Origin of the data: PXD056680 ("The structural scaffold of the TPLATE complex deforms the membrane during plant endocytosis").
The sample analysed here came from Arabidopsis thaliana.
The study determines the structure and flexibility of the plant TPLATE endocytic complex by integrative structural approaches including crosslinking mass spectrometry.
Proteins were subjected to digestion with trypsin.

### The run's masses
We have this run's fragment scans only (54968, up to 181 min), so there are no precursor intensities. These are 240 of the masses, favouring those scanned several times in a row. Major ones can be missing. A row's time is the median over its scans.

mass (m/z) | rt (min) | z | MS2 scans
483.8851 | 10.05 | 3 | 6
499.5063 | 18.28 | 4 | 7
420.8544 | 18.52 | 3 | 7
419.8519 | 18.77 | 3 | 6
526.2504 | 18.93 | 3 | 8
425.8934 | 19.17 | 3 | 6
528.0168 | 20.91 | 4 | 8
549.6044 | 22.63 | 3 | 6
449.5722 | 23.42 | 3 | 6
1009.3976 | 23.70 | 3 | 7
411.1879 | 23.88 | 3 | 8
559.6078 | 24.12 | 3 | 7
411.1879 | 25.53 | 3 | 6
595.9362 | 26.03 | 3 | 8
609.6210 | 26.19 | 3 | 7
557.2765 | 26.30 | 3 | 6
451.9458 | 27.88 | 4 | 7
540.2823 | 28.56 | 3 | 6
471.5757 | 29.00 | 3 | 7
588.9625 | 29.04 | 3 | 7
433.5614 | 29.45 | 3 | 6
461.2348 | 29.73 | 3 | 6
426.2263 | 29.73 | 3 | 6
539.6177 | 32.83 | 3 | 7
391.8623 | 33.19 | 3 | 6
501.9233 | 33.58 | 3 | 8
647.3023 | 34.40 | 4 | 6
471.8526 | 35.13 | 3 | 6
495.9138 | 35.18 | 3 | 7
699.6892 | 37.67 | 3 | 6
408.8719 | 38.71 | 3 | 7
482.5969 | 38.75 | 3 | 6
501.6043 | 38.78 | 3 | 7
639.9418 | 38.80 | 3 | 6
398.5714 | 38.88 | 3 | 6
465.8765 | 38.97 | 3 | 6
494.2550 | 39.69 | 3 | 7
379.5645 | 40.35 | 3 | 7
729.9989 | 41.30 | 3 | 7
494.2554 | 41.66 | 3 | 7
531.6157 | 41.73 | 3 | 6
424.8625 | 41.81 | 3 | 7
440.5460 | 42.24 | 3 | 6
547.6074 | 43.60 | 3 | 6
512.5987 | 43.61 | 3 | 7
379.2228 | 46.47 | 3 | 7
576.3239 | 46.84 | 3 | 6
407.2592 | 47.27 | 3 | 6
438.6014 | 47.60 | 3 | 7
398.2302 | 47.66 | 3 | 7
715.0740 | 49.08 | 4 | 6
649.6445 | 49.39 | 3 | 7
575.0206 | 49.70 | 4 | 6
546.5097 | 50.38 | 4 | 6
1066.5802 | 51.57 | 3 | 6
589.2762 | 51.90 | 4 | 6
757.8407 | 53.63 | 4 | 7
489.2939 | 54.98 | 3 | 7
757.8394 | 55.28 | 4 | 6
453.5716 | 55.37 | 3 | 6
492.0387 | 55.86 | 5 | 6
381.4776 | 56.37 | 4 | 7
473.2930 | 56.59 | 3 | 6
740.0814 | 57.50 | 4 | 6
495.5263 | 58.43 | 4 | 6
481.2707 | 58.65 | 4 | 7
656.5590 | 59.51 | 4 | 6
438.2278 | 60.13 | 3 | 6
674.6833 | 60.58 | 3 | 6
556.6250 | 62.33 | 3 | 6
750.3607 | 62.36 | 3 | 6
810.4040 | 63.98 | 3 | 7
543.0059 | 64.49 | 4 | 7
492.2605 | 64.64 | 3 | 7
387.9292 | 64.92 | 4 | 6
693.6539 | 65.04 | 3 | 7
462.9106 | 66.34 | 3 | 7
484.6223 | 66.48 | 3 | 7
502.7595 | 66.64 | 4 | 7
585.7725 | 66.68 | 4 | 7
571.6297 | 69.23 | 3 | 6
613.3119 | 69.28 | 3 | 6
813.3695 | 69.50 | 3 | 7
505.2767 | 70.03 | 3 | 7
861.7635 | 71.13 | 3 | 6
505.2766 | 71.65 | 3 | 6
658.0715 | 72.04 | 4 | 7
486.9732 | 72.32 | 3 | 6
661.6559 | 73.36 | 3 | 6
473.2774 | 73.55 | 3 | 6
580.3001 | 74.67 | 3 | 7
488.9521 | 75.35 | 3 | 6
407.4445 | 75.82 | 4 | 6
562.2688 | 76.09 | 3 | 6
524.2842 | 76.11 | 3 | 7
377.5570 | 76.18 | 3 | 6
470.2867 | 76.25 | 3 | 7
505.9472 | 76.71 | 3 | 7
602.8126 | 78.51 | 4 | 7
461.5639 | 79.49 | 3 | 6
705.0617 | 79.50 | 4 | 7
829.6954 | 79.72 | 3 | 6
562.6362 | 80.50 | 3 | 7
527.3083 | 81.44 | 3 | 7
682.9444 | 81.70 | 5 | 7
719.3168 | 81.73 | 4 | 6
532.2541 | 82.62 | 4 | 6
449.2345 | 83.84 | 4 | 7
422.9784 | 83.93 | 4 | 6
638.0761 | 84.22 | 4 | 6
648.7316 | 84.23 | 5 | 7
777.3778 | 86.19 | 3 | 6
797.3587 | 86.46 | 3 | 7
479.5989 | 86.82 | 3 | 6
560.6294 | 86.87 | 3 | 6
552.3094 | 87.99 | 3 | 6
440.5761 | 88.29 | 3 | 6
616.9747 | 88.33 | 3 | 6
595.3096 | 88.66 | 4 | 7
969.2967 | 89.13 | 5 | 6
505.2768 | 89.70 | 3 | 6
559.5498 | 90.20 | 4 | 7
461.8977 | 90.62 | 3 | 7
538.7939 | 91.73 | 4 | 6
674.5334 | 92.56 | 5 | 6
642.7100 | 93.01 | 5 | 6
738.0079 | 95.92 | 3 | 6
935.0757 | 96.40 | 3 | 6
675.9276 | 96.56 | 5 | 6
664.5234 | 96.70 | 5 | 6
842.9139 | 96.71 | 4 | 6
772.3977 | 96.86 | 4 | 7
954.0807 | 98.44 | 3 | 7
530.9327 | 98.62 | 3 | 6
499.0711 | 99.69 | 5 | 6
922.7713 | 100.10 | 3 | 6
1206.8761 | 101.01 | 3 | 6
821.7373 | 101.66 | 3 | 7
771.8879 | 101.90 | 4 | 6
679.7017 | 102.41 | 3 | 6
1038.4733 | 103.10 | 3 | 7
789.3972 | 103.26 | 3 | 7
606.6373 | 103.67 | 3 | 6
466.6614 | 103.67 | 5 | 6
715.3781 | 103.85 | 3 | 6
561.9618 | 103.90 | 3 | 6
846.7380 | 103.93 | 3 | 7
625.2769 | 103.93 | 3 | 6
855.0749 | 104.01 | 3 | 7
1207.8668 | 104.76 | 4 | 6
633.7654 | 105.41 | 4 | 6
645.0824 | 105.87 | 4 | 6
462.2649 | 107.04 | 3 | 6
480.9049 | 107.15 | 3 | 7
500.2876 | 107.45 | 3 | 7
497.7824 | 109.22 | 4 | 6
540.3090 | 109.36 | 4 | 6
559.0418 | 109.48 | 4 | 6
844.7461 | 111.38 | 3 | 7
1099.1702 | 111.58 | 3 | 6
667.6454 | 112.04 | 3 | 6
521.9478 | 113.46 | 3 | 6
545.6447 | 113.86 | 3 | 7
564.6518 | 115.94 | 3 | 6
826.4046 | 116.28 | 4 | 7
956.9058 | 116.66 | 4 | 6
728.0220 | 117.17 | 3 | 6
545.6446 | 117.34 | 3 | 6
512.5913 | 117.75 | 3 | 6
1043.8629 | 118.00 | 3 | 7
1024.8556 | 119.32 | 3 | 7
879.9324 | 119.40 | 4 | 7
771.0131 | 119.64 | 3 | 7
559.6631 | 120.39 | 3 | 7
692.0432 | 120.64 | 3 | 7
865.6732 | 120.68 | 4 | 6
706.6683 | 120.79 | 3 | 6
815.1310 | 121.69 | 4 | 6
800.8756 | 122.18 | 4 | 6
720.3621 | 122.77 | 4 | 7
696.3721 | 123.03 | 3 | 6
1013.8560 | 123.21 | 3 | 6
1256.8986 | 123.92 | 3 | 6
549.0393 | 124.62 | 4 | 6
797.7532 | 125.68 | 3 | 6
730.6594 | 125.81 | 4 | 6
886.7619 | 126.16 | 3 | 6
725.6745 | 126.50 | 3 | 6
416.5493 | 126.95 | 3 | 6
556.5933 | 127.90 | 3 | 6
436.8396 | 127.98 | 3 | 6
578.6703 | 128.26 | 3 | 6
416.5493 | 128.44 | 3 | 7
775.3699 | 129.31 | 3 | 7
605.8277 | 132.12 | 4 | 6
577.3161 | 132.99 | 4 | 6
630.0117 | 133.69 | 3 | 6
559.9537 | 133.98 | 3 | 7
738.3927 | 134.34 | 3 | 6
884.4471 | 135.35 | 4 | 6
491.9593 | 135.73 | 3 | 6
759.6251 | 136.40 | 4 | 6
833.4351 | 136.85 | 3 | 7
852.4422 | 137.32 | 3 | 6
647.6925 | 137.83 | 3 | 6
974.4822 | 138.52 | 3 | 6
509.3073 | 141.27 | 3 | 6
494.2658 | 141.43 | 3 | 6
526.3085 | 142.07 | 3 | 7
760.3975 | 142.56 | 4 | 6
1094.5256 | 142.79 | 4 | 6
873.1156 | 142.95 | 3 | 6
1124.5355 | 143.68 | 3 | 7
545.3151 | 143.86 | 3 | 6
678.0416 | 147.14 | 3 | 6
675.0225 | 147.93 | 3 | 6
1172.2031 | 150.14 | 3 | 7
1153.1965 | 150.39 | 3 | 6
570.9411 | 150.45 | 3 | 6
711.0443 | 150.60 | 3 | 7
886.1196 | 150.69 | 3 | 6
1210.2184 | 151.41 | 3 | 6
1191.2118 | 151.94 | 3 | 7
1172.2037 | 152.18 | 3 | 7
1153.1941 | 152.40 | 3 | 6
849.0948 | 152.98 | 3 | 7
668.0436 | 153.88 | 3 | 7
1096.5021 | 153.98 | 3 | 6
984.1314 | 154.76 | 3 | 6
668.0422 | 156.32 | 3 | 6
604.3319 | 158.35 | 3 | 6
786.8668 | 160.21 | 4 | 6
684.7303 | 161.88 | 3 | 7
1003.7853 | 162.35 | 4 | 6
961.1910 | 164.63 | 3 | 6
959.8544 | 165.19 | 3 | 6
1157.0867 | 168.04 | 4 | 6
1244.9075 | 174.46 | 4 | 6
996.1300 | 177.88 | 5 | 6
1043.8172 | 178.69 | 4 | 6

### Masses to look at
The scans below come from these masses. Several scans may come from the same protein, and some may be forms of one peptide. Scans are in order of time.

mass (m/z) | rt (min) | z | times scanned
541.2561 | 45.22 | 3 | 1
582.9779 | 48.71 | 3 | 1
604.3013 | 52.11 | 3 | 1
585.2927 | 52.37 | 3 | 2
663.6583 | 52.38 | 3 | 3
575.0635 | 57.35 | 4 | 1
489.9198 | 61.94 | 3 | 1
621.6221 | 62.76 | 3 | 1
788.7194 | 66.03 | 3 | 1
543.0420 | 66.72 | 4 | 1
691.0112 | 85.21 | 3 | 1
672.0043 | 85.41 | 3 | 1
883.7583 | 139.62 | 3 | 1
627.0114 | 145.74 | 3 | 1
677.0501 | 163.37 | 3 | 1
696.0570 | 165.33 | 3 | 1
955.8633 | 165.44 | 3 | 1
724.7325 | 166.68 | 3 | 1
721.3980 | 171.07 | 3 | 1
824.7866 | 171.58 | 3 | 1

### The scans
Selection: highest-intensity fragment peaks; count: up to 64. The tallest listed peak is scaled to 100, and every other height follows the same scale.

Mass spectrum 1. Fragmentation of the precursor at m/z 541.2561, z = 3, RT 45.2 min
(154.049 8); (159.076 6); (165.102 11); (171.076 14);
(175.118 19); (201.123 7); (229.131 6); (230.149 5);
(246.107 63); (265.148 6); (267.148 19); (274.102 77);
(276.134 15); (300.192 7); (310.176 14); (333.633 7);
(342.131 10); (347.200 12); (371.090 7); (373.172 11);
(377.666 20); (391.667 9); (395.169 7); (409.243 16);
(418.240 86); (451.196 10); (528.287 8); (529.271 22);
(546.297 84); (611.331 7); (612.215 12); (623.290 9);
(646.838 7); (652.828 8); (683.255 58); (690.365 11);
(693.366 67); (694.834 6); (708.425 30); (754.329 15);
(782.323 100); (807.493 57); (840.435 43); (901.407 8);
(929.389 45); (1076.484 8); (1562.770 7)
Likeliest peptide: C[+57.0215]QHGEAVFFQATAR
Reliability: very high
Marked peaks: 175.118 -> y(1) +R, 347.200 -> y(3) +TA, 418.240 -> y(4) +A, 546.297 -> y(5) +Q, 693.366 -> y(6) +F, 840.435 -> y(7) +F, 612.215 -> b(5), 683.255 -> b(6) +A, 342.131 -> b(6) 2+, 782.323 -> b(7) +V, 391.667 -> b(7) 2+, 929.389 -> b(8) +F, 229.131 -> y(2)-NH3, 165.102 -> y(3)-H2O 2+, 528.287 -> y(5)-H2O, 529.271 -> y(5)-NH3, 754.329 -> a(7), 276.134 -> int. FQ, 395.169 -> int. HGEA

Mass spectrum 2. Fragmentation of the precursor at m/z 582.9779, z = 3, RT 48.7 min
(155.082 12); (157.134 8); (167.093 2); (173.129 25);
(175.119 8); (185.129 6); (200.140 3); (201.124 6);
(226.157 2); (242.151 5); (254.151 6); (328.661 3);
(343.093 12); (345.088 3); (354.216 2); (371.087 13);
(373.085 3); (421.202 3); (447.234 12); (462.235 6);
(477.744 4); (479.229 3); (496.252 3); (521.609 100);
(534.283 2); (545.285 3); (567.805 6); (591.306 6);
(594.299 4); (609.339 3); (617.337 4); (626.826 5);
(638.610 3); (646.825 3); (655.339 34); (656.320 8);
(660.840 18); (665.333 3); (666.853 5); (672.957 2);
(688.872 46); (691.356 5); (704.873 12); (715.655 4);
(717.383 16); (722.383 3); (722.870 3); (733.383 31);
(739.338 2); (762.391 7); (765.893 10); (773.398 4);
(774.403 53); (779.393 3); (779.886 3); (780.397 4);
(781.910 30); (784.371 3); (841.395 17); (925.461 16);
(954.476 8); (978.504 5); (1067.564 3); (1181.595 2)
Likeliest peptide: IAPGVGANLLGQH[+57.0215]SAER
Reliability: high
Marked peaks: 175.119 -> y(1) +R, 462.235 -> y(4) +SAE, 656.320 -> y(5) +H[+57.0215], 328.661 -> y(5) 2+, 784.371 -> y(6) +Q, 841.395 -> y(7) +G, 421.202 -> y(7) 2+, 954.476 -> y(8) +L, 477.744 -> y(8) 2+, 1067.564 -> y(9) +L, 534.283 -> y(9) 2+, 1181.595 -> y(10) +N, 591.306 -> y(10) 2+, 626.826 -> y(11) 2+ +A, 655.339 -> y(12) 2+ +G, 704.873 -> y(13) 2+ +V, 733.383 -> y(14) 2+ +G, 781.910 -> y(15) 2+ +P, 521.609 -> y(15) 3+, 545.285 -> y(16) 3+ +A, 185.129 -> b(2) +IA, 722.383 -> b(15) 2+, 646.825 -> y(12)-NH3 2+, 773.398 -> y(15)-NH3 2+, 157.134 -> a(2), 254.151 -> int. PGV, 496.252 -> int. PGVGAN

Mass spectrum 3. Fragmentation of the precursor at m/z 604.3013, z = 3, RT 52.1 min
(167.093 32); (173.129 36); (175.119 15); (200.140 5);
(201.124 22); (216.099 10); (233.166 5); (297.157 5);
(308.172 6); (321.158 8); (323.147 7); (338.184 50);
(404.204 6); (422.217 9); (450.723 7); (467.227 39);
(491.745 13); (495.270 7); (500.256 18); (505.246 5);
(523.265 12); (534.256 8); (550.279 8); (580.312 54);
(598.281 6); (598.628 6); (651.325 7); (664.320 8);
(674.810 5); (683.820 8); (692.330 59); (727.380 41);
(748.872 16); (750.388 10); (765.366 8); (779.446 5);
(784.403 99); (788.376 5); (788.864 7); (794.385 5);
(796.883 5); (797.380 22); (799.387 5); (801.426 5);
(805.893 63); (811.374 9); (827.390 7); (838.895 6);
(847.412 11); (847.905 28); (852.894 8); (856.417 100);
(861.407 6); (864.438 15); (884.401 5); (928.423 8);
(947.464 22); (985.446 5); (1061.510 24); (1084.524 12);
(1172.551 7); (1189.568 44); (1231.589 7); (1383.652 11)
Likeliest peptide: VTNLH[+57.0215]QNYGFIEYR
Reliability: high
Marked peaks: 175.119 -> y(1) +R, 338.184 -> y(2) +Y, 467.227 -> y(3) +E, 580.312 -> y(4) +I, 727.380 -> y(5) +F, 784.403 -> y(6) +G, 947.464 -> y(7) +Y, 1061.510 -> y(8) +N, 1189.568 -> y(9) +Q, 1383.652 -> y(10) +H[+57.0215], 692.330 -> y(10) 2+, 748.872 -> y(11) 2+ +L, 805.893 -> y(12) 2+ +N, 856.417 -> y(13) 2+ +T, 201.124 -> b(2) +VT, 750.388 -> b(6), 864.438 -> b(7) +N, 1084.524 -> b(9) +YG, 1231.589 -> b(10) +F, 321.158 -> y(2)-NH3, 1172.551 -> y(9)-NH3, 683.820 -> y(10)-NH3 2+, 796.883 -> y(12)-H2O 2+, 797.380 -> y(12)-NH3 2+, 847.905 -> y(13)-NH3 2+, 297.157 -> b(3)-H2O, 847.412 -> b(7)-NH3, 505.246 -> b(8)-H2O 2+, 534.256 -> b(9)-NH3 2+, 173.129 -> a(2), 598.628 -> p-NH3 3+, 216.099 -> int. TN, 308.172 -> int. LH[+57.0215], 323.147 -> int. H[+57.0215]Q, 422.217 -> int. NLH[+57.0215], 523.265 -> int. TNLH[+57.0215], 550.279 -> int. NLH[+57.0215]Q

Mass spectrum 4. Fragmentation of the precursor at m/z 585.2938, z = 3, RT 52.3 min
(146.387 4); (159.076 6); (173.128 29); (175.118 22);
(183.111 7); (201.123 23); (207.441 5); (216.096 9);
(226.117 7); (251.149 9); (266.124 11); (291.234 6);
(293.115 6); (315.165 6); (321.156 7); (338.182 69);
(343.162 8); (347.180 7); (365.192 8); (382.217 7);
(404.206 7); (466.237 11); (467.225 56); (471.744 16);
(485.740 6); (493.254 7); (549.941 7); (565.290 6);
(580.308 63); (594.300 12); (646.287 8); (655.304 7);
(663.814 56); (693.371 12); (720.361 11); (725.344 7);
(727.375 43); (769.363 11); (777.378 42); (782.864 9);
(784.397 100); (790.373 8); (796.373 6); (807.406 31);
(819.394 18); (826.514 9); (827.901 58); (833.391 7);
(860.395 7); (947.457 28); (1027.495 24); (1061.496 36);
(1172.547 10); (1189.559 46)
Against scan 3, this peptide measures about 57.02 Da lighter. Recurring here: that scan's y(2), y(3), y(4), y(5), y(6), y(7), y(8) and y(9). Shifted by that mass, divided by the ion's charge: scan 3's b(6) to 693.371, b(7) to 807.406, b(9) to 1027.495, y(10) 2+ to 663.814, y(11) 2+ to 720.361.
Likeliest peptide: VTNLHQNYGFIEYR
Reliability: very high
Marked peaks: 175.118 -> y(1) +R, 338.182 -> y(2) +Y, 467.225 -> y(3) +E, 580.308 -> y(4) +I, 727.375 -> y(5) +F, 784.397 -> y(6) +G, 947.457 -> y(7) +Y, 1061.496 -> y(8) +N, 1189.559 -> y(9) +Q, 663.814 -> y(10) 2+ +H, 720.361 -> y(11) 2+ +L, 777.378 -> y(12) 2+ +N, 827.901 -> y(13) 2+ +T, 201.123 -> b(2) +VT, 315.165 -> b(3) +N, 693.371 -> b(6) +LHQ, 807.406 -> b(7) +N, 404.206 -> b(7) 2+, 485.740 -> b(8) 2+ +Y, 1027.495 -> b(9) +G, 790.373 -> b(13) 2+, 321.156 -> y(2)-NH3, 1172.547 -> y(9)-NH3, 655.304 -> y(10)-NH3 2+, 819.394 -> y(13)-NH3 2+, 183.111 -> b(2)-H2O, 173.128 -> a(2), 216.096 -> int. TN, 251.149 -> int. LH, 266.124 -> int. HQ, 293.115 -> int. EY, 365.192 -> int. NLH, 466.237 -> int. TNLH, 493.254 -> int. NLHQ

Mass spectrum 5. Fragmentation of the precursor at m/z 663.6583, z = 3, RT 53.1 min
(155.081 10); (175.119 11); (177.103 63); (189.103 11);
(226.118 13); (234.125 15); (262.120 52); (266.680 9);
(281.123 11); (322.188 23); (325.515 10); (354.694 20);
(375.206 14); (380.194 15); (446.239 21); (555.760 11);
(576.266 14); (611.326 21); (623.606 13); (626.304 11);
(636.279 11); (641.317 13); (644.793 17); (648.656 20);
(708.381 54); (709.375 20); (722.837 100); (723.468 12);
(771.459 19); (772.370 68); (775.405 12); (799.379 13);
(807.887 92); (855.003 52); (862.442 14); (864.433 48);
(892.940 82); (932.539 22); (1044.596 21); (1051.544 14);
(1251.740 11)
Likeliest peptide: [+57.0215]-FGLAVGVHNEEGRDEFR
Reliability: high
Marked peaks: 175.119 -> y(1) +R, 322.188 -> y(2) +F, 226.118 -> y(3) 2+ +E, 576.266 -> y(9) 2+, 644.793 -> y(10) 2+ +H, 722.837 -> y(12) 2+ +GV, 772.370 -> y(13) 2+ +V, 807.887 -> y(14) 2+ +A, 864.433 -> y(15) 2+ +L, 892.940 -> y(16) 2+ +G, 262.120 -> b(2) +[+57.0215]-FG, 375.206 -> b(3) +L, 446.239 -> b(4) +A, 636.279 -> y(10)-NH3 2+, 799.379 -> y(14)-NH3 2+, 177.103 -> a(1), 234.125 -> a(2)

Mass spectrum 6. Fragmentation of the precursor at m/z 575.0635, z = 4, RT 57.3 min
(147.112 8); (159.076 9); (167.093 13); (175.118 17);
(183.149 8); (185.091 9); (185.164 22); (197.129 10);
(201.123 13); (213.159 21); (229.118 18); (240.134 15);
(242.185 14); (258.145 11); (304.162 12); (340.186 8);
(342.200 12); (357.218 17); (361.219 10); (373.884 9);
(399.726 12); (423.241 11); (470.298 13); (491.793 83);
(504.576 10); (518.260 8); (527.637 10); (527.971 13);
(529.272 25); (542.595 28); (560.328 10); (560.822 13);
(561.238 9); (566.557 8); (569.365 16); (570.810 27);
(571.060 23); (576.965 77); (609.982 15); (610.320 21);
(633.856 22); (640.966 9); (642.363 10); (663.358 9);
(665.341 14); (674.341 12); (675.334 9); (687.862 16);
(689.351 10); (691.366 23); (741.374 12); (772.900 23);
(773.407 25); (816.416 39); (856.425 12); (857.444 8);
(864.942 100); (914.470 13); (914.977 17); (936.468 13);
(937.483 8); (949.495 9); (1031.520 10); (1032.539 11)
Likeliest peptide: KEVIVPSYDFHPIRPTTAAR
Reliability: very high
Marked peaks: 175.118 -> y(1) +R, 491.793 -> y(9) 2+, 560.328 -> y(10) 2+ +H, 373.884 -> y(10) 3+, 633.856 -> y(11) 2+ +F, 691.366 -> y(12) 2+ +D, 772.900 -> y(13) 2+ +Y, 816.416 -> y(14) 2+ +S, 864.942 -> y(15) 2+ +P, 576.965 -> y(15) 3+, 914.470 -> y(16) 2+ +V, 609.982 -> y(16) 3+, 258.145 -> b(2) +KE, 357.218 -> b(3) +V, 470.298 -> b(4) +I, 569.365 -> b(5) +V, 856.425 -> y(15)-NH3 2+, 240.134 -> b(2)-H2O, 340.186 -> b(3)-NH3, 570.810 -> p-NH3 4+, 185.091 -> int. PS, 185.164 -> int. VI-CO, 197.129 -> int. VP, 201.123 -> int. EV-CO, 213.159 -> int. VI, 229.118 -> int. EV, 342.200 -> int. EVI, 571.060 -> p-NH3 4+ iso1, 610.320 -> y(16) 3+ iso1, 773.407 -> y(13) 2+ iso1, 914.977 -> y(16) 2+ iso1

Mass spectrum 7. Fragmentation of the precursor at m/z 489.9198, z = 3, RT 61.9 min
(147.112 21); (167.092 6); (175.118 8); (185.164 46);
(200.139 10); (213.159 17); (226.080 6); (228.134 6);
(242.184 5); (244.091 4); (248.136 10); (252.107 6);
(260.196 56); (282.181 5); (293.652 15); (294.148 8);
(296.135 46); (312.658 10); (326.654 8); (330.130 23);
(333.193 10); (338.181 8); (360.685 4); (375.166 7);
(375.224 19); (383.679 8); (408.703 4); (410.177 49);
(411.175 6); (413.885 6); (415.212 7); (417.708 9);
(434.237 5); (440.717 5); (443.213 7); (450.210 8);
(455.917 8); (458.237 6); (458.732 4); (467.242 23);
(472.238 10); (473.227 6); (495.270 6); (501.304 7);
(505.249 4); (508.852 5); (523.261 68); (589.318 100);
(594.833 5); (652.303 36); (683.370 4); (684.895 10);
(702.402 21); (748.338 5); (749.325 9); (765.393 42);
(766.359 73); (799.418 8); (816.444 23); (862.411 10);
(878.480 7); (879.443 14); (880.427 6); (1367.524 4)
Likeliest peptide: TH[+57.0215]NLENLVDDLK
Reliability: very low
Other candidates: [+57.0215]-THNLENLVDDLK (very low)
The doubt is over which residue is modified.
Marked peaks, assuming the first: 147.112 -> y(1) +K, 260.196 -> y(2) +L, 375.224 -> y(3) +D, 589.318 -> y(5) +VD, 702.402 -> y(6) +L, 816.444 -> y(7) +N, 296.135 -> b(2) +TH[+57.0215], 410.177 -> b(3) +N, 523.261 -> b(4) +L, 652.303 -> b(5) +E, 326.654 -> b(5) 2+, 383.679 -> b(6) 2+ +N, 242.184 -> y(2)-H2O, 472.238 -> y(4)-H2O, 473.227 -> y(4)-NH3, 799.418 -> y(7)-NH3, 505.249 -> b(4)-H2O, 748.338 -> b(6)-H2O, 749.325 -> b(6)-NH3, 375.166 -> b(6)-NH3 2+, 862.411 -> b(7)-NH3, 495.270 -> a(4), 185.164 -> int. LV-CO, 200.139 -> int. NL-CO, 213.159 -> int. LV, 226.080 -> int. EN-H2O, 228.134 -> int. NL, 244.091 -> int. EN, 330.130 -> int. VDD, 443.213 -> int. LVDD

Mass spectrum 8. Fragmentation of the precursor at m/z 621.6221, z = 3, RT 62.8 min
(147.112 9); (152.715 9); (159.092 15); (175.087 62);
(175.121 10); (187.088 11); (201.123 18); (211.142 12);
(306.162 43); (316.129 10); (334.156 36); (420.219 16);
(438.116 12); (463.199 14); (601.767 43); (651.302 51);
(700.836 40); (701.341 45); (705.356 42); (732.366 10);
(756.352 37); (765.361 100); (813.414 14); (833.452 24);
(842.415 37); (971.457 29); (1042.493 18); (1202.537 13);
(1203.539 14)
Likeliest peptide: FWEVVC[+57.0215]AEHGIDSTGR
Reliability: very high
Marked peaks: 175.121 -> y(1) +R, 420.219 -> y(4) +STG, 705.356 -> y(7) +GID, 842.415 -> y(8) +H, 971.457 -> y(9) +E, 1042.493 -> y(10) +A, 1202.537 -> y(11) +C[+57.0215], 601.767 -> y(11) 2+, 651.302 -> y(12) 2+ +V, 700.836 -> y(13) 2+ +V, 765.361 -> y(14) 2+ +E, 334.156 -> b(2) +FW, 463.199 -> b(3) +E, 756.352 -> y(14)-H2O 2+, 306.162 -> a(2), 316.129 -> int. WE, 159.092 -> imm W, 701.341 -> y(13) 2+ iso1, 1203.539 -> y(11) iso1

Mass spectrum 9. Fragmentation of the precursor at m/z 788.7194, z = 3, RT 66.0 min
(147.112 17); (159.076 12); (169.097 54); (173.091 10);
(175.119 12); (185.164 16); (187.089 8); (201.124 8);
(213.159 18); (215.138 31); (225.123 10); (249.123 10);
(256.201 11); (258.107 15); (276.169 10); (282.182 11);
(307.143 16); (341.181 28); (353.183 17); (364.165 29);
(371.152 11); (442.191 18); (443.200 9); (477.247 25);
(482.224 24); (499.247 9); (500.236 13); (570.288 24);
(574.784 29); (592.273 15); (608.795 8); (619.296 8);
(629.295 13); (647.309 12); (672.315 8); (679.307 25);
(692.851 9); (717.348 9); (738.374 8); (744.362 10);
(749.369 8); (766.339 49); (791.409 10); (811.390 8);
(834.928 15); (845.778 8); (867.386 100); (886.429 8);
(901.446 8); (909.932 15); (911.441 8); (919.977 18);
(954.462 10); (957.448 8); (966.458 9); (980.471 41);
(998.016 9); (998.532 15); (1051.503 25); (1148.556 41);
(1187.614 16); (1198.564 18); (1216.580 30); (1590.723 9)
Likeliest peptide: ELQEFKPASDAPAITSSDLGC[+57.0215]K
Reliability: very high
Marked peaks: 147.112 -> y(1) +K, 307.143 -> y(2) +C[+57.0215], 364.165 -> y(3) +G, 477.247 -> y(4) +L, 592.273 -> y(5) +D, 679.307 -> y(6) +S, 766.339 -> y(7) +S, 867.386 -> y(8) +T, 980.471 -> y(9) +I, 1051.503 -> y(10) +A, 1148.556 -> y(11) +P, 574.784 -> y(11) 2+, 500.236 -> b(4), 647.309 -> b(5) +F, 1216.580 -> b(11), 608.795 -> b(11) 2+, 225.123 -> b(2)-H2O, 353.183 -> b(3)-H2O, 482.224 -> b(4)-H2O, 629.295 -> b(5)-H2O, 1198.564 -> b(11)-H2O, 215.138 -> a(2), 159.076 -> int. AS, 169.097 -> int. PA, 258.107 -> int. QE, 276.169 -> int. FK, 282.182 -> int. PAI, 442.191 -> int. PASDA

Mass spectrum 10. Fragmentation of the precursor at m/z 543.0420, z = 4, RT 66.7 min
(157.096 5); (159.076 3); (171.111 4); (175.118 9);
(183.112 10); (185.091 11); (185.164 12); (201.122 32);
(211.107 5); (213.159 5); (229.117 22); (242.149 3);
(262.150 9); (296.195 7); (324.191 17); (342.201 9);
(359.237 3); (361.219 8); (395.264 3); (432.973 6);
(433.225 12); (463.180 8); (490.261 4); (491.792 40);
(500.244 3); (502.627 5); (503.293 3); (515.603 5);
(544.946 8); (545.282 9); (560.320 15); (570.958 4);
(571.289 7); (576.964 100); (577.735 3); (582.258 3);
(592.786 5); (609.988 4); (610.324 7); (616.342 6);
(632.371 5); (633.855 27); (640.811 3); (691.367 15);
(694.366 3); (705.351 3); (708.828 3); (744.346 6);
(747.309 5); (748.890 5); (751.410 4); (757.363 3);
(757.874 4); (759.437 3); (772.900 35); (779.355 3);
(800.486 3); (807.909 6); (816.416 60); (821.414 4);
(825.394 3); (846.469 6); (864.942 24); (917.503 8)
Compared with scan 6, this peptide measures about 128.09 Da lighter. The peaks in common include that scan's y(10) 2+, y(11) 2+, y(12) 2+, y(13) 2+, y(14) 2+, y(15) 2+, y(15) 3+ and y(16) 3+.
Likeliest peptide: EVIVPSYDFHPIRPTTAAR
Reliability: very high
Marked peaks: 175.118 -> y(1) +R, 616.342 -> y(6), 491.792 -> y(9) 2+ +PIR, 560.320 -> y(10) 2+ +H, 633.855 -> y(11) 2+ +F, 691.367 -> y(12) 2+ +D, 772.900 -> y(13) 2+ +Y, 515.603 -> y(13) 3+, 816.416 -> y(14) 2+ +S, 864.942 -> y(15) 2+ +P, 576.964 -> y(15) 3+, 609.988 -> y(16) 3+ +V, 229.117 -> b(2) +EV, 342.201 -> b(3) +I, 807.909 -> y(14)-NH3 2+, 211.107 -> b(2)-H2O, 324.191 -> b(3)-H2O, 201.122 -> a(2), 157.096 -> int. PS-CO, 185.091 -> int. PS, 185.164 -> int. VI-CO, 213.159 -> int. VI, 463.180 -> int. PSYD, 747.309 -> int. PSYDFH, 610.324 -> y(16) 3+ iso1

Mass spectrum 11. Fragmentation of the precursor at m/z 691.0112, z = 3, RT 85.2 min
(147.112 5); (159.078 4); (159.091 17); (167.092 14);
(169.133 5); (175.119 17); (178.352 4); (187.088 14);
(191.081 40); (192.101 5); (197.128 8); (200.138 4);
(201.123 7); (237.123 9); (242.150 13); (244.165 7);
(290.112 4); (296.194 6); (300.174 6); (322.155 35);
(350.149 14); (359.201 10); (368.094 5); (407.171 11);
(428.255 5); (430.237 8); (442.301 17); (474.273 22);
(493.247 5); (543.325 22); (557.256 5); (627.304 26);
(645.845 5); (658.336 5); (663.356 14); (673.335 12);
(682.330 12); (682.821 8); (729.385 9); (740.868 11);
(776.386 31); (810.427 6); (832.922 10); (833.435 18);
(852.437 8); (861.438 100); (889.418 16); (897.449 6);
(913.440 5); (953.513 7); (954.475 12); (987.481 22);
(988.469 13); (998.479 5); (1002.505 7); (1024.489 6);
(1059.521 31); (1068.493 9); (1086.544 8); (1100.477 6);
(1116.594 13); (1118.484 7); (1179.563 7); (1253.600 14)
Likeliest peptide: YWGLAVQH[+57.0215]GIC[+57.0215]ADIAPSR
Reliability: high
Marked peaks: 175.119 -> y(1) +R, 359.201 -> y(3) +PS, 430.237 -> y(4) +A, 543.325 -> y(5) +I, 729.385 -> y(7) +AD, 889.418 -> y(8) +C[+57.0215], 1002.505 -> y(9) +I, 1059.521 -> y(10) +G, 1253.600 -> y(11) +H[+57.0215], 627.304 -> y(11) 2+, 740.868 -> y(13) 2+ +VQ, 776.386 -> y(14) 2+ +A, 832.922 -> y(15) 2+ +L, 861.438 -> y(16) 2+ +G, 954.475 -> y(17) 2+ +W, 350.149 -> b(2) +YW, 407.171 -> b(3) +G, 493.247 -> y(9)-NH3 2+, 682.330 -> y(12)-H2O 2+, 682.821 -> y(12)-NH3 2+, 852.437 -> y(16)-H2O 2+, 322.155 -> a(2), 242.150 -> int. GLA, 159.091 -> imm W

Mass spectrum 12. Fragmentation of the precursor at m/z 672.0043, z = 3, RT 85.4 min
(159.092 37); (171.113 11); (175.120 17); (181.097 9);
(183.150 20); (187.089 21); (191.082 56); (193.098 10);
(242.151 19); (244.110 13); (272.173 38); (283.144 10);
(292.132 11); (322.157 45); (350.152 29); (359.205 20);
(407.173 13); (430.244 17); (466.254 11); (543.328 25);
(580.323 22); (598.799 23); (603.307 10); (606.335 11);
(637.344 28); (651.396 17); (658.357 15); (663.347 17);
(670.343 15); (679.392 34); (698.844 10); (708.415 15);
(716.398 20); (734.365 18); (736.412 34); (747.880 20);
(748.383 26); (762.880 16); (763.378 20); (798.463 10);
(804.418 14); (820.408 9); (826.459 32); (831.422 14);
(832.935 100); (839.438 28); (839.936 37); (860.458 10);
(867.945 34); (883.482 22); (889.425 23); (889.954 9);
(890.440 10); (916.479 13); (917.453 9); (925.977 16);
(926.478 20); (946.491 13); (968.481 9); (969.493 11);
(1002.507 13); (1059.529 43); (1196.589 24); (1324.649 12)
Against scan 11, the neutral mass is about 57.02 Da lighter. Recurring here: scan 11's b(3), y(1), y(3), y(4), y(5), y(8), y(9) and y(10). Shifted by that mass, divided by the ion's charge: scan 11's y(11) to 1196.589, y(11) 2+ to 598.799, y(14) 2+ to 747.880, y(15) 2+ to 804.418, y(16) 2+ to 832.935.
Likeliest peptide: YWGLAVQHGIC[+57.0215]ADIAPSR
Reliability: very high
Marked peaks: 175.120 -> y(1) +R, 359.205 -> y(3) +PS, 430.244 -> y(4) +A, 543.328 -> y(5) +I, 658.357 -> y(6) +D, 889.425 -> y(8) +C[+57.0215]A, 1002.507 -> y(9) +I, 1059.529 -> y(10) +G, 1196.589 -> y(11) +H, 598.799 -> y(11) 2+, 1324.649 -> y(12) +Q, 747.880 -> y(14) 2+ +AV, 804.418 -> y(15) 2+ +L, 832.935 -> y(16) 2+ +G, 925.977 -> y(17) 2+ +W, 350.152 -> b(2) +YW, 407.173 -> b(3) +G, 917.453 -> y(17)-NH3 2+, 322.157 -> a(2), 242.151 -> int. GLA, 159.092 -> imm W, 748.383 -> y(14) 2+ iso1, 926.478 -> y(17) 2+ iso1

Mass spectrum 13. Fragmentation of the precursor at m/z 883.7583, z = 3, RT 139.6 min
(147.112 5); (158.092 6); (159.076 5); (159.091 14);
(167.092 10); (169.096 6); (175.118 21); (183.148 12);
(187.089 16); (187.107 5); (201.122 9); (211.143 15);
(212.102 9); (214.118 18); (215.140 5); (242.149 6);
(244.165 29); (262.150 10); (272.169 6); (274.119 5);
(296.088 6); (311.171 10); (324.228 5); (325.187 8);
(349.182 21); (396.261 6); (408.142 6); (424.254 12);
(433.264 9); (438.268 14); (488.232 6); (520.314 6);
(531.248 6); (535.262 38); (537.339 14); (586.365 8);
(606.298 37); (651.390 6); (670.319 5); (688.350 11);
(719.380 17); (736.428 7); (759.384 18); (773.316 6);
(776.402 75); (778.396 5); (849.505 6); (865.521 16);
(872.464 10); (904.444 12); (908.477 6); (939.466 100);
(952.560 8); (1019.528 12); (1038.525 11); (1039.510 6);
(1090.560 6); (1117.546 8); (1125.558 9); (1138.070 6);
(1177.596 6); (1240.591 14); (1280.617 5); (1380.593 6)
Likeliest peptide: VNPLLNSYTDYEDSVYGLAWSSR
Reliability: very high
Marked peaks: 175.118 -> y(1) +R, 262.150 -> y(2) +S, 349.182 -> y(3) +S, 535.262 -> y(4) +W, 606.298 -> y(5) +A, 719.380 -> y(6) +L, 776.402 -> y(7) +G, 939.466 -> y(8) +Y, 1038.525 -> y(9) +V, 1125.558 -> y(10) +S, 1240.591 -> y(11) +D, 214.118 -> b(2) +VN, 311.171 -> b(3) +P, 424.254 -> b(4) +L, 537.339 -> b(5) +L, 1117.546 -> b(10), 1280.617 -> b(11) +Y, 158.092 -> y(1)-NH3, 759.384 -> y(7)-NH3, 520.314 -> b(5)-NH3, 396.261 -> a(4), 169.096 -> int. SV-H2O, 183.148 -> int. PL-CO, 187.107 -> int. SV, 211.143 -> int. PL, 212.102 -> int. NP, 242.149 -> int. GLA, 274.119 -> int. WS, 324.228 -> int. PLL, 325.187 -> int. NPL, 408.142 -> int. DYE, 438.268 -> int. NPLL, 159.091 -> imm W

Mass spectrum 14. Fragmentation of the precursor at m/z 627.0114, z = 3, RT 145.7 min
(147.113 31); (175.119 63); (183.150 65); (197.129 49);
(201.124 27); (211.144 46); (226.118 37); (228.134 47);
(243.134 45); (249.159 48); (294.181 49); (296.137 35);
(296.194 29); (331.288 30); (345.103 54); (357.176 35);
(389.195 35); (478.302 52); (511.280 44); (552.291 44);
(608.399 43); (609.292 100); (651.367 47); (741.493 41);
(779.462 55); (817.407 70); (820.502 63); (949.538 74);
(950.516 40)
Likeliest peptide: INEPISYIETQIALFK
Reliability: very high
Marked peaks: 147.113 -> y(1) +K, 294.181 -> y(2) +F, 478.302 -> y(4) +AL, 296.194 -> y(5) 2+ +I, 820.502 -> y(7) +TQ, 949.538 -> y(8) +E, 228.134 -> b(2) +IN, 357.176 -> b(3) +E, 817.407 -> b(7)

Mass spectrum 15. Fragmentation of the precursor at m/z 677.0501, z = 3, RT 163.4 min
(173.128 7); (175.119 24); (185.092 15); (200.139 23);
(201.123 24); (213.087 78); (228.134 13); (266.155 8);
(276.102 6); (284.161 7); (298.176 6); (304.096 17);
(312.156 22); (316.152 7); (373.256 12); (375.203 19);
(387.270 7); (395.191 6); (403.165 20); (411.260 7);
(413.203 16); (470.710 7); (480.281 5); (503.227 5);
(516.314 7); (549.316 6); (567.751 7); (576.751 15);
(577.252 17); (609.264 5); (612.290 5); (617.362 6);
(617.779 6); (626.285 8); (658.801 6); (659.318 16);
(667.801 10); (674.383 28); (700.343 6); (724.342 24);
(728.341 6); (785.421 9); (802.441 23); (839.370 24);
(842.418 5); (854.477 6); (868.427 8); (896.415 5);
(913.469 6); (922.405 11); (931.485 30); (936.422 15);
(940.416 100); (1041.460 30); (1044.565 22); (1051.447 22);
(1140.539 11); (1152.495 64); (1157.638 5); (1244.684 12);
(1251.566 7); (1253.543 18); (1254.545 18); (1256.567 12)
Likeliest peptide: NLFPSLLSIIEQGTEVLR
Reliability: very high
Marked peaks: 175.119 -> y(1) +R, 387.270 -> y(3) +VL, 516.314 -> y(4) +E, 617.362 -> y(5) +T, 674.383 -> y(6) +G, 802.441 -> y(7) +Q, 931.485 -> y(8) +E, 1044.565 -> y(9) +I, 1244.684 -> y(11) +SI, 228.134 -> b(2) +NL, 375.203 -> b(3) +F, 785.421 -> y(7)-NH3, 913.469 -> y(8)-H2O, 854.477 -> b(8)-H2O, 200.139 -> a(2), 298.176 -> int. PSL, 411.260 -> int. PSLL

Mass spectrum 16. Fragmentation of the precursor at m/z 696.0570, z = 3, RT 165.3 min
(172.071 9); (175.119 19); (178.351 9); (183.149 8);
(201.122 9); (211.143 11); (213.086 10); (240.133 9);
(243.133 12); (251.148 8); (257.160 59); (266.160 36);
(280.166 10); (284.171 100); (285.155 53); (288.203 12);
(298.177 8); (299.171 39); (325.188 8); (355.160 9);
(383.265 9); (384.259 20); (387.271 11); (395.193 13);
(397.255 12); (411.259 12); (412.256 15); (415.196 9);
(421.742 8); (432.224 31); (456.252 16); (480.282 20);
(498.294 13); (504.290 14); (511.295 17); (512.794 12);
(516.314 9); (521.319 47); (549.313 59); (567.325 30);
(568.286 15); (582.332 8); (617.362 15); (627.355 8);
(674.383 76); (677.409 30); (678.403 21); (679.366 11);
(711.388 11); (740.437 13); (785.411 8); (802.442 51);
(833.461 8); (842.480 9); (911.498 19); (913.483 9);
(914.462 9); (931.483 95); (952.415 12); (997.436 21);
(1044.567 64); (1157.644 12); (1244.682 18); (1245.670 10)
Relative to scan 15, this peptide measures about 57.02 Da heavier. Shared peaks include scan 15's y(3), y(4), y(5), y(6), y(7), y(8), y(9) and y(11). Shifted by that mass: scan 15's b(2) to 285.155, b(3) to 432.224.
Likeliest peptide: [+57.0215]-NLFPSLLSIIEQGTEVLR
Reliability: high
Marked peaks: 175.119 -> y(1) +R, 288.203 -> y(2) +L, 387.271 -> y(3) +V, 516.314 -> y(4) +E, 617.362 -> y(5) +T, 674.383 -> y(6) +G, 802.442 -> y(7) +Q, 931.483 -> y(8) +E, 1044.567 -> y(9) +I, 1157.644 -> y(10) +I, 1244.682 -> y(11) +S, 172.071 -> b(1) +[+57.0215]-N, 285.155 -> b(2) +L, 432.224 -> b(3) +F, 842.480 -> b(7), 785.411 -> y(7)-NH3, 914.462 -> y(8)-NH3, 415.196 -> b(3)-NH3, 711.388 -> b(6)-H2O, 911.498 -> b(8)-H2O, 257.160 -> a(2), 201.122 -> int. SL, 243.133 -> int. IE, 280.166 -> int. PSL-H2O, 298.177 -> int. PSL, 411.259 -> int. PSLL, 498.294 -> int. PSLLS

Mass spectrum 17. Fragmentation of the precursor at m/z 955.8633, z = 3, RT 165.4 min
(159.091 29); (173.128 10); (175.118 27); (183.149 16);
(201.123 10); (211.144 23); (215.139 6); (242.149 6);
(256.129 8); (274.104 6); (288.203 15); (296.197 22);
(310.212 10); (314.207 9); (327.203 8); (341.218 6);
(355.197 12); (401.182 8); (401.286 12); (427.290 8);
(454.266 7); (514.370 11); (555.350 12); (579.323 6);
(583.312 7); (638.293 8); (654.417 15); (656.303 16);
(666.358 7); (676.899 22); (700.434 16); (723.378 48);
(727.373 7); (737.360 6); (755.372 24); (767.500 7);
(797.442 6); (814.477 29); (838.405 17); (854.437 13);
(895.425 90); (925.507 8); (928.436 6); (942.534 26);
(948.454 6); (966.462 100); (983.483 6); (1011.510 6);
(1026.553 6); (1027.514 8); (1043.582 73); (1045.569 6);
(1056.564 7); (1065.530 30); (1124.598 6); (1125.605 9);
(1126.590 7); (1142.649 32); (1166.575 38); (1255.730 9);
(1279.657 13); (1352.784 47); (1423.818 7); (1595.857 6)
Likeliest peptide: VTLLQVLEC[+57.0215]ITGDAPLVTQNGEIIIR
Reliability: very high
Marked peaks: 175.118 -> y(1) +R, 288.203 -> y(2) +I, 401.286 -> y(3) +I, 514.370 -> y(4) +I, 700.434 -> y(6) +GE, 814.477 -> y(7) +N, 942.534 -> y(8) +Q, 1043.582 -> y(9) +T, 1142.649 -> y(10) +V, 1255.730 -> y(11) +L, 1352.784 -> y(12) +P, 676.899 -> y(12) 2+, 1423.818 -> y(13) +A, 1595.857 -> y(15) +GD, 201.123 -> b(2) +VT, 314.207 -> b(3) +L, 427.290 -> b(4) +L, 555.350 -> b(5) +Q, 654.417 -> b(6) +V, 767.500 -> b(7) +L, 1056.564 -> b(9) +EC[+57.0215], 797.442 -> y(7)-NH3, 925.507 -> y(8)-NH3, 1026.553 -> y(9)-NH3, 296.197 -> b(3)-H2O, 173.128 -> a(2), 183.149 -> int. PL-CO, 211.144 -> int. PL, 215.139 -> int. TL, 242.149 -> int. LQ, 274.104 -> int. TGD, 310.212 -> int. PLV, 341.218 -> int. LQV

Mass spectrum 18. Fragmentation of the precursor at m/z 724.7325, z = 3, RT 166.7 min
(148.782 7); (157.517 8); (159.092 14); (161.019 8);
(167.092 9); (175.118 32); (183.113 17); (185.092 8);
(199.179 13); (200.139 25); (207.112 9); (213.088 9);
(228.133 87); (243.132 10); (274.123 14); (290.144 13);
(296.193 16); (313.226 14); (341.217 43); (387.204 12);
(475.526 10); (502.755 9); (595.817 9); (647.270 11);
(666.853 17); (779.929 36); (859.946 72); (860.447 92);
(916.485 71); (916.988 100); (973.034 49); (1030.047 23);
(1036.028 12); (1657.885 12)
Likeliest peptide: INILC[+57.0215]LIEIIFSRPAEDR
Reliability: high
Marked peaks: 175.118 -> y(1) +R, 290.144 -> y(2) +D, 666.853 -> y(11) 2+, 779.929 -> y(13) 2+ +LI, 859.946 -> y(14) 2+ +C[+57.0215], 916.485 -> y(15) 2+ +L, 973.034 -> y(16) 2+ +I, 1030.047 -> y(17) 2+ +N, 228.133 -> b(2) +IN, 341.217 -> b(3) +I, 200.139 -> a(2), 313.226 -> a(3), 243.132 -> int. IE, 274.123 -> int. LC[+57.0215], 387.204 -> int. ILC[+57.0215], 860.447 -> y(14) 2+ iso1, 916.988 -> y(15) 2+ iso1

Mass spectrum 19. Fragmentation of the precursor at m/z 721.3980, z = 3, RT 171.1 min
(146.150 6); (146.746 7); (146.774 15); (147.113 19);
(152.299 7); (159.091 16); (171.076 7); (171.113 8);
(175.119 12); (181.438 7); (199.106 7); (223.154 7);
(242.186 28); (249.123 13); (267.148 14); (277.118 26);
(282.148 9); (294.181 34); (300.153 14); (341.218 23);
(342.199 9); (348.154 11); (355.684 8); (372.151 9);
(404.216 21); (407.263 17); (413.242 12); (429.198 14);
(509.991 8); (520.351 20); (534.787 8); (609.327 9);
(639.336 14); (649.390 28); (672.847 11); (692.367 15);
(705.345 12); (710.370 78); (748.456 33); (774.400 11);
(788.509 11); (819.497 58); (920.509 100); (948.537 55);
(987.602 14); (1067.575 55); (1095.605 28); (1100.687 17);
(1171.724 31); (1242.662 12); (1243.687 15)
Likeliest peptide: TPTPEIAPLFFEAVEILFK
Reliability: very high
Marked peaks: 147.113 -> y(1) +K, 294.181 -> y(2) +F, 407.263 -> y(3) +L, 520.351 -> y(4) +I, 649.390 -> y(5) +E, 748.456 -> y(6) +V, 819.497 -> y(7) +A, 948.537 -> y(8) +E, 1095.605 -> y(9) +F, 1242.662 -> y(10) +F, 199.106 -> b(2) +TP, 300.153 -> b(3) +T, 639.336 -> b(6) +PEI, 710.370 -> b(7) +A, 920.509 -> b(9) +PL, 1067.575 -> b(10) +F, 282.148 -> b(3)-H2O, 692.367 -> b(7)-H2O, 171.113 -> a(2), 249.123 -> int. FE-CO, 277.118 -> int. FE, 342.199 -> int. VEI, 348.154 -> int. FEA, 413.242 -> int. AVEI, 429.198 -> int. EAVE, 609.327 -> int. PTPEIA

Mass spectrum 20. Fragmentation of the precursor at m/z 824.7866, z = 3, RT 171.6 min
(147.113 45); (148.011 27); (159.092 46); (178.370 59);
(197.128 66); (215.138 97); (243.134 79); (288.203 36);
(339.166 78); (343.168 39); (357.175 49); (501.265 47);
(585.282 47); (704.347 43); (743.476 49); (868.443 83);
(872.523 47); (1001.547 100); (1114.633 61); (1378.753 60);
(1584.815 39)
Likeliest peptide: ELNIDPSVILTYLEELEQLLK
Reliability: very high
Marked peaks: 147.113 -> y(1) +K, 743.476 -> y(6), 872.523 -> y(7) +E, 1001.547 -> y(8) +E, 1114.633 -> y(9) +L, 1378.753 -> y(11) +TY, 243.134 -> b(2) +EL, 357.175 -> b(3) +N, 585.282 -> b(5) +ID, 868.443 -> b(8) +PSV, 339.166 -> b(3)-H2O, 215.138 -> a(2)

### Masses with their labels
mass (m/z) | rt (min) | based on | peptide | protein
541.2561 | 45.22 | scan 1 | C[+57.0215]QHGEAVFFQATAR | NRPB9B
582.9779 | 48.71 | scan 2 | IAPGVGANLLGQH[+57.0215]SAER | Splicing factor 3B subunit 4 (Q8LAF1)
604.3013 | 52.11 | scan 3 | VTNLH[+57.0215]QNYGFIEYR | Splicing factor 3B subunit 4 (Q8LAF1)
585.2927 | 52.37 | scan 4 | VTNLHQNYGFIEYR | Splicing factor 3B subunit 4 (Q8LAF1)
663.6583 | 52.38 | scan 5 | [+57.0215]-FGLAVGVHNEEGRDEFR | NIT1 (or a close relative)
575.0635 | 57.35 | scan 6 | KEVIVPSYDFHPIRPTTAAR | Proline-rich receptor-like kinase, putative (DUF1421) (F4J3J5)
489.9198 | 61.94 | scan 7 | TH[+57.0215]NLENLVDDLK (only a guess) | Proline-rich receptor-like kinase, putative (DUF1421) (F4J3J5), if the peptide is right
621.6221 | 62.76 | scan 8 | FWEVVC[+57.0215]AEHGIDSTGR | TUBB8
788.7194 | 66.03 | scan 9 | ELQEFKPASDAPAITSSDLGC[+57.0215]K | CYS6
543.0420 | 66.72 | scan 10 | EVIVPSYDFHPIRPTTAAR | Proline-rich receptor-like kinase, putative (DUF1421) (F4J3J5)
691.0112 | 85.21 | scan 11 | YWGLAVQH[+57.0215]GIC[+57.0215]ADIAPSR | SCD2
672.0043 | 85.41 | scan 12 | YWGLAVQHGIC[+57.0215]ADIAPSR | SCD2
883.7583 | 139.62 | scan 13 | VNPLLNSYTDYEDSVYGLAWSSR | DWA2
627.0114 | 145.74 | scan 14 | INEPISYIETQIALFK | RPN9B
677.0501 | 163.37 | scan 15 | NLFPSLLSIIEQGTEVLR | RUK
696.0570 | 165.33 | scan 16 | [+57.0215]-NLFPSLLSIIEQGTEVLR | RUK
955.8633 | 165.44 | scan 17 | VTLLQVLEC[+57.0215]ITGDAPLVTQNGEIIIR | RUK
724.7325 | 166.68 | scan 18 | INILC[+57.0215]LIEIIFSRPAEDR | RPN9B (or a close relative)
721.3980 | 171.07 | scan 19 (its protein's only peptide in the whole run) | TPTPEIAPLFFEAVEILFK | BETAC-AD (rests on one peptide)
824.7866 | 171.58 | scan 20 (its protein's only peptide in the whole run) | ELNIDPSVILTYLEELEQLLK | AK1 (rests on one peptide)

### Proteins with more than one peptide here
- Scans 2, 3 and 4: 2 peptides of Splicing factor 3B subunit 4 (Q8LAF1). These scans cover residues 5-21 and 61-74 of its 363 residues.
- Scans 6 and 10: 2 peptides of Proline-rich receptor-like kinase, putative (DUF1421) (At3g01560, F4J3J5). These scans cover residues 52-71 of its 511 residues. Scan 7 may belong here too.
- Scans 14 and 18: 2 peptides of 26S proteasome non-ATPase regulatory subunit 13 homolog B (RPN9B, Q8GYA6). These scans cover residues 111-126 and 281-298 of its 386 residues. 1 of the peptides could also come from a close relative.
- Scans 15, 16 and 17: 2 peptides of Serine/threonine-protein kinase RUNKEL (RUK, F4JY37). These scans cover residues 839-856 and 996-1021 of its 1366 residues.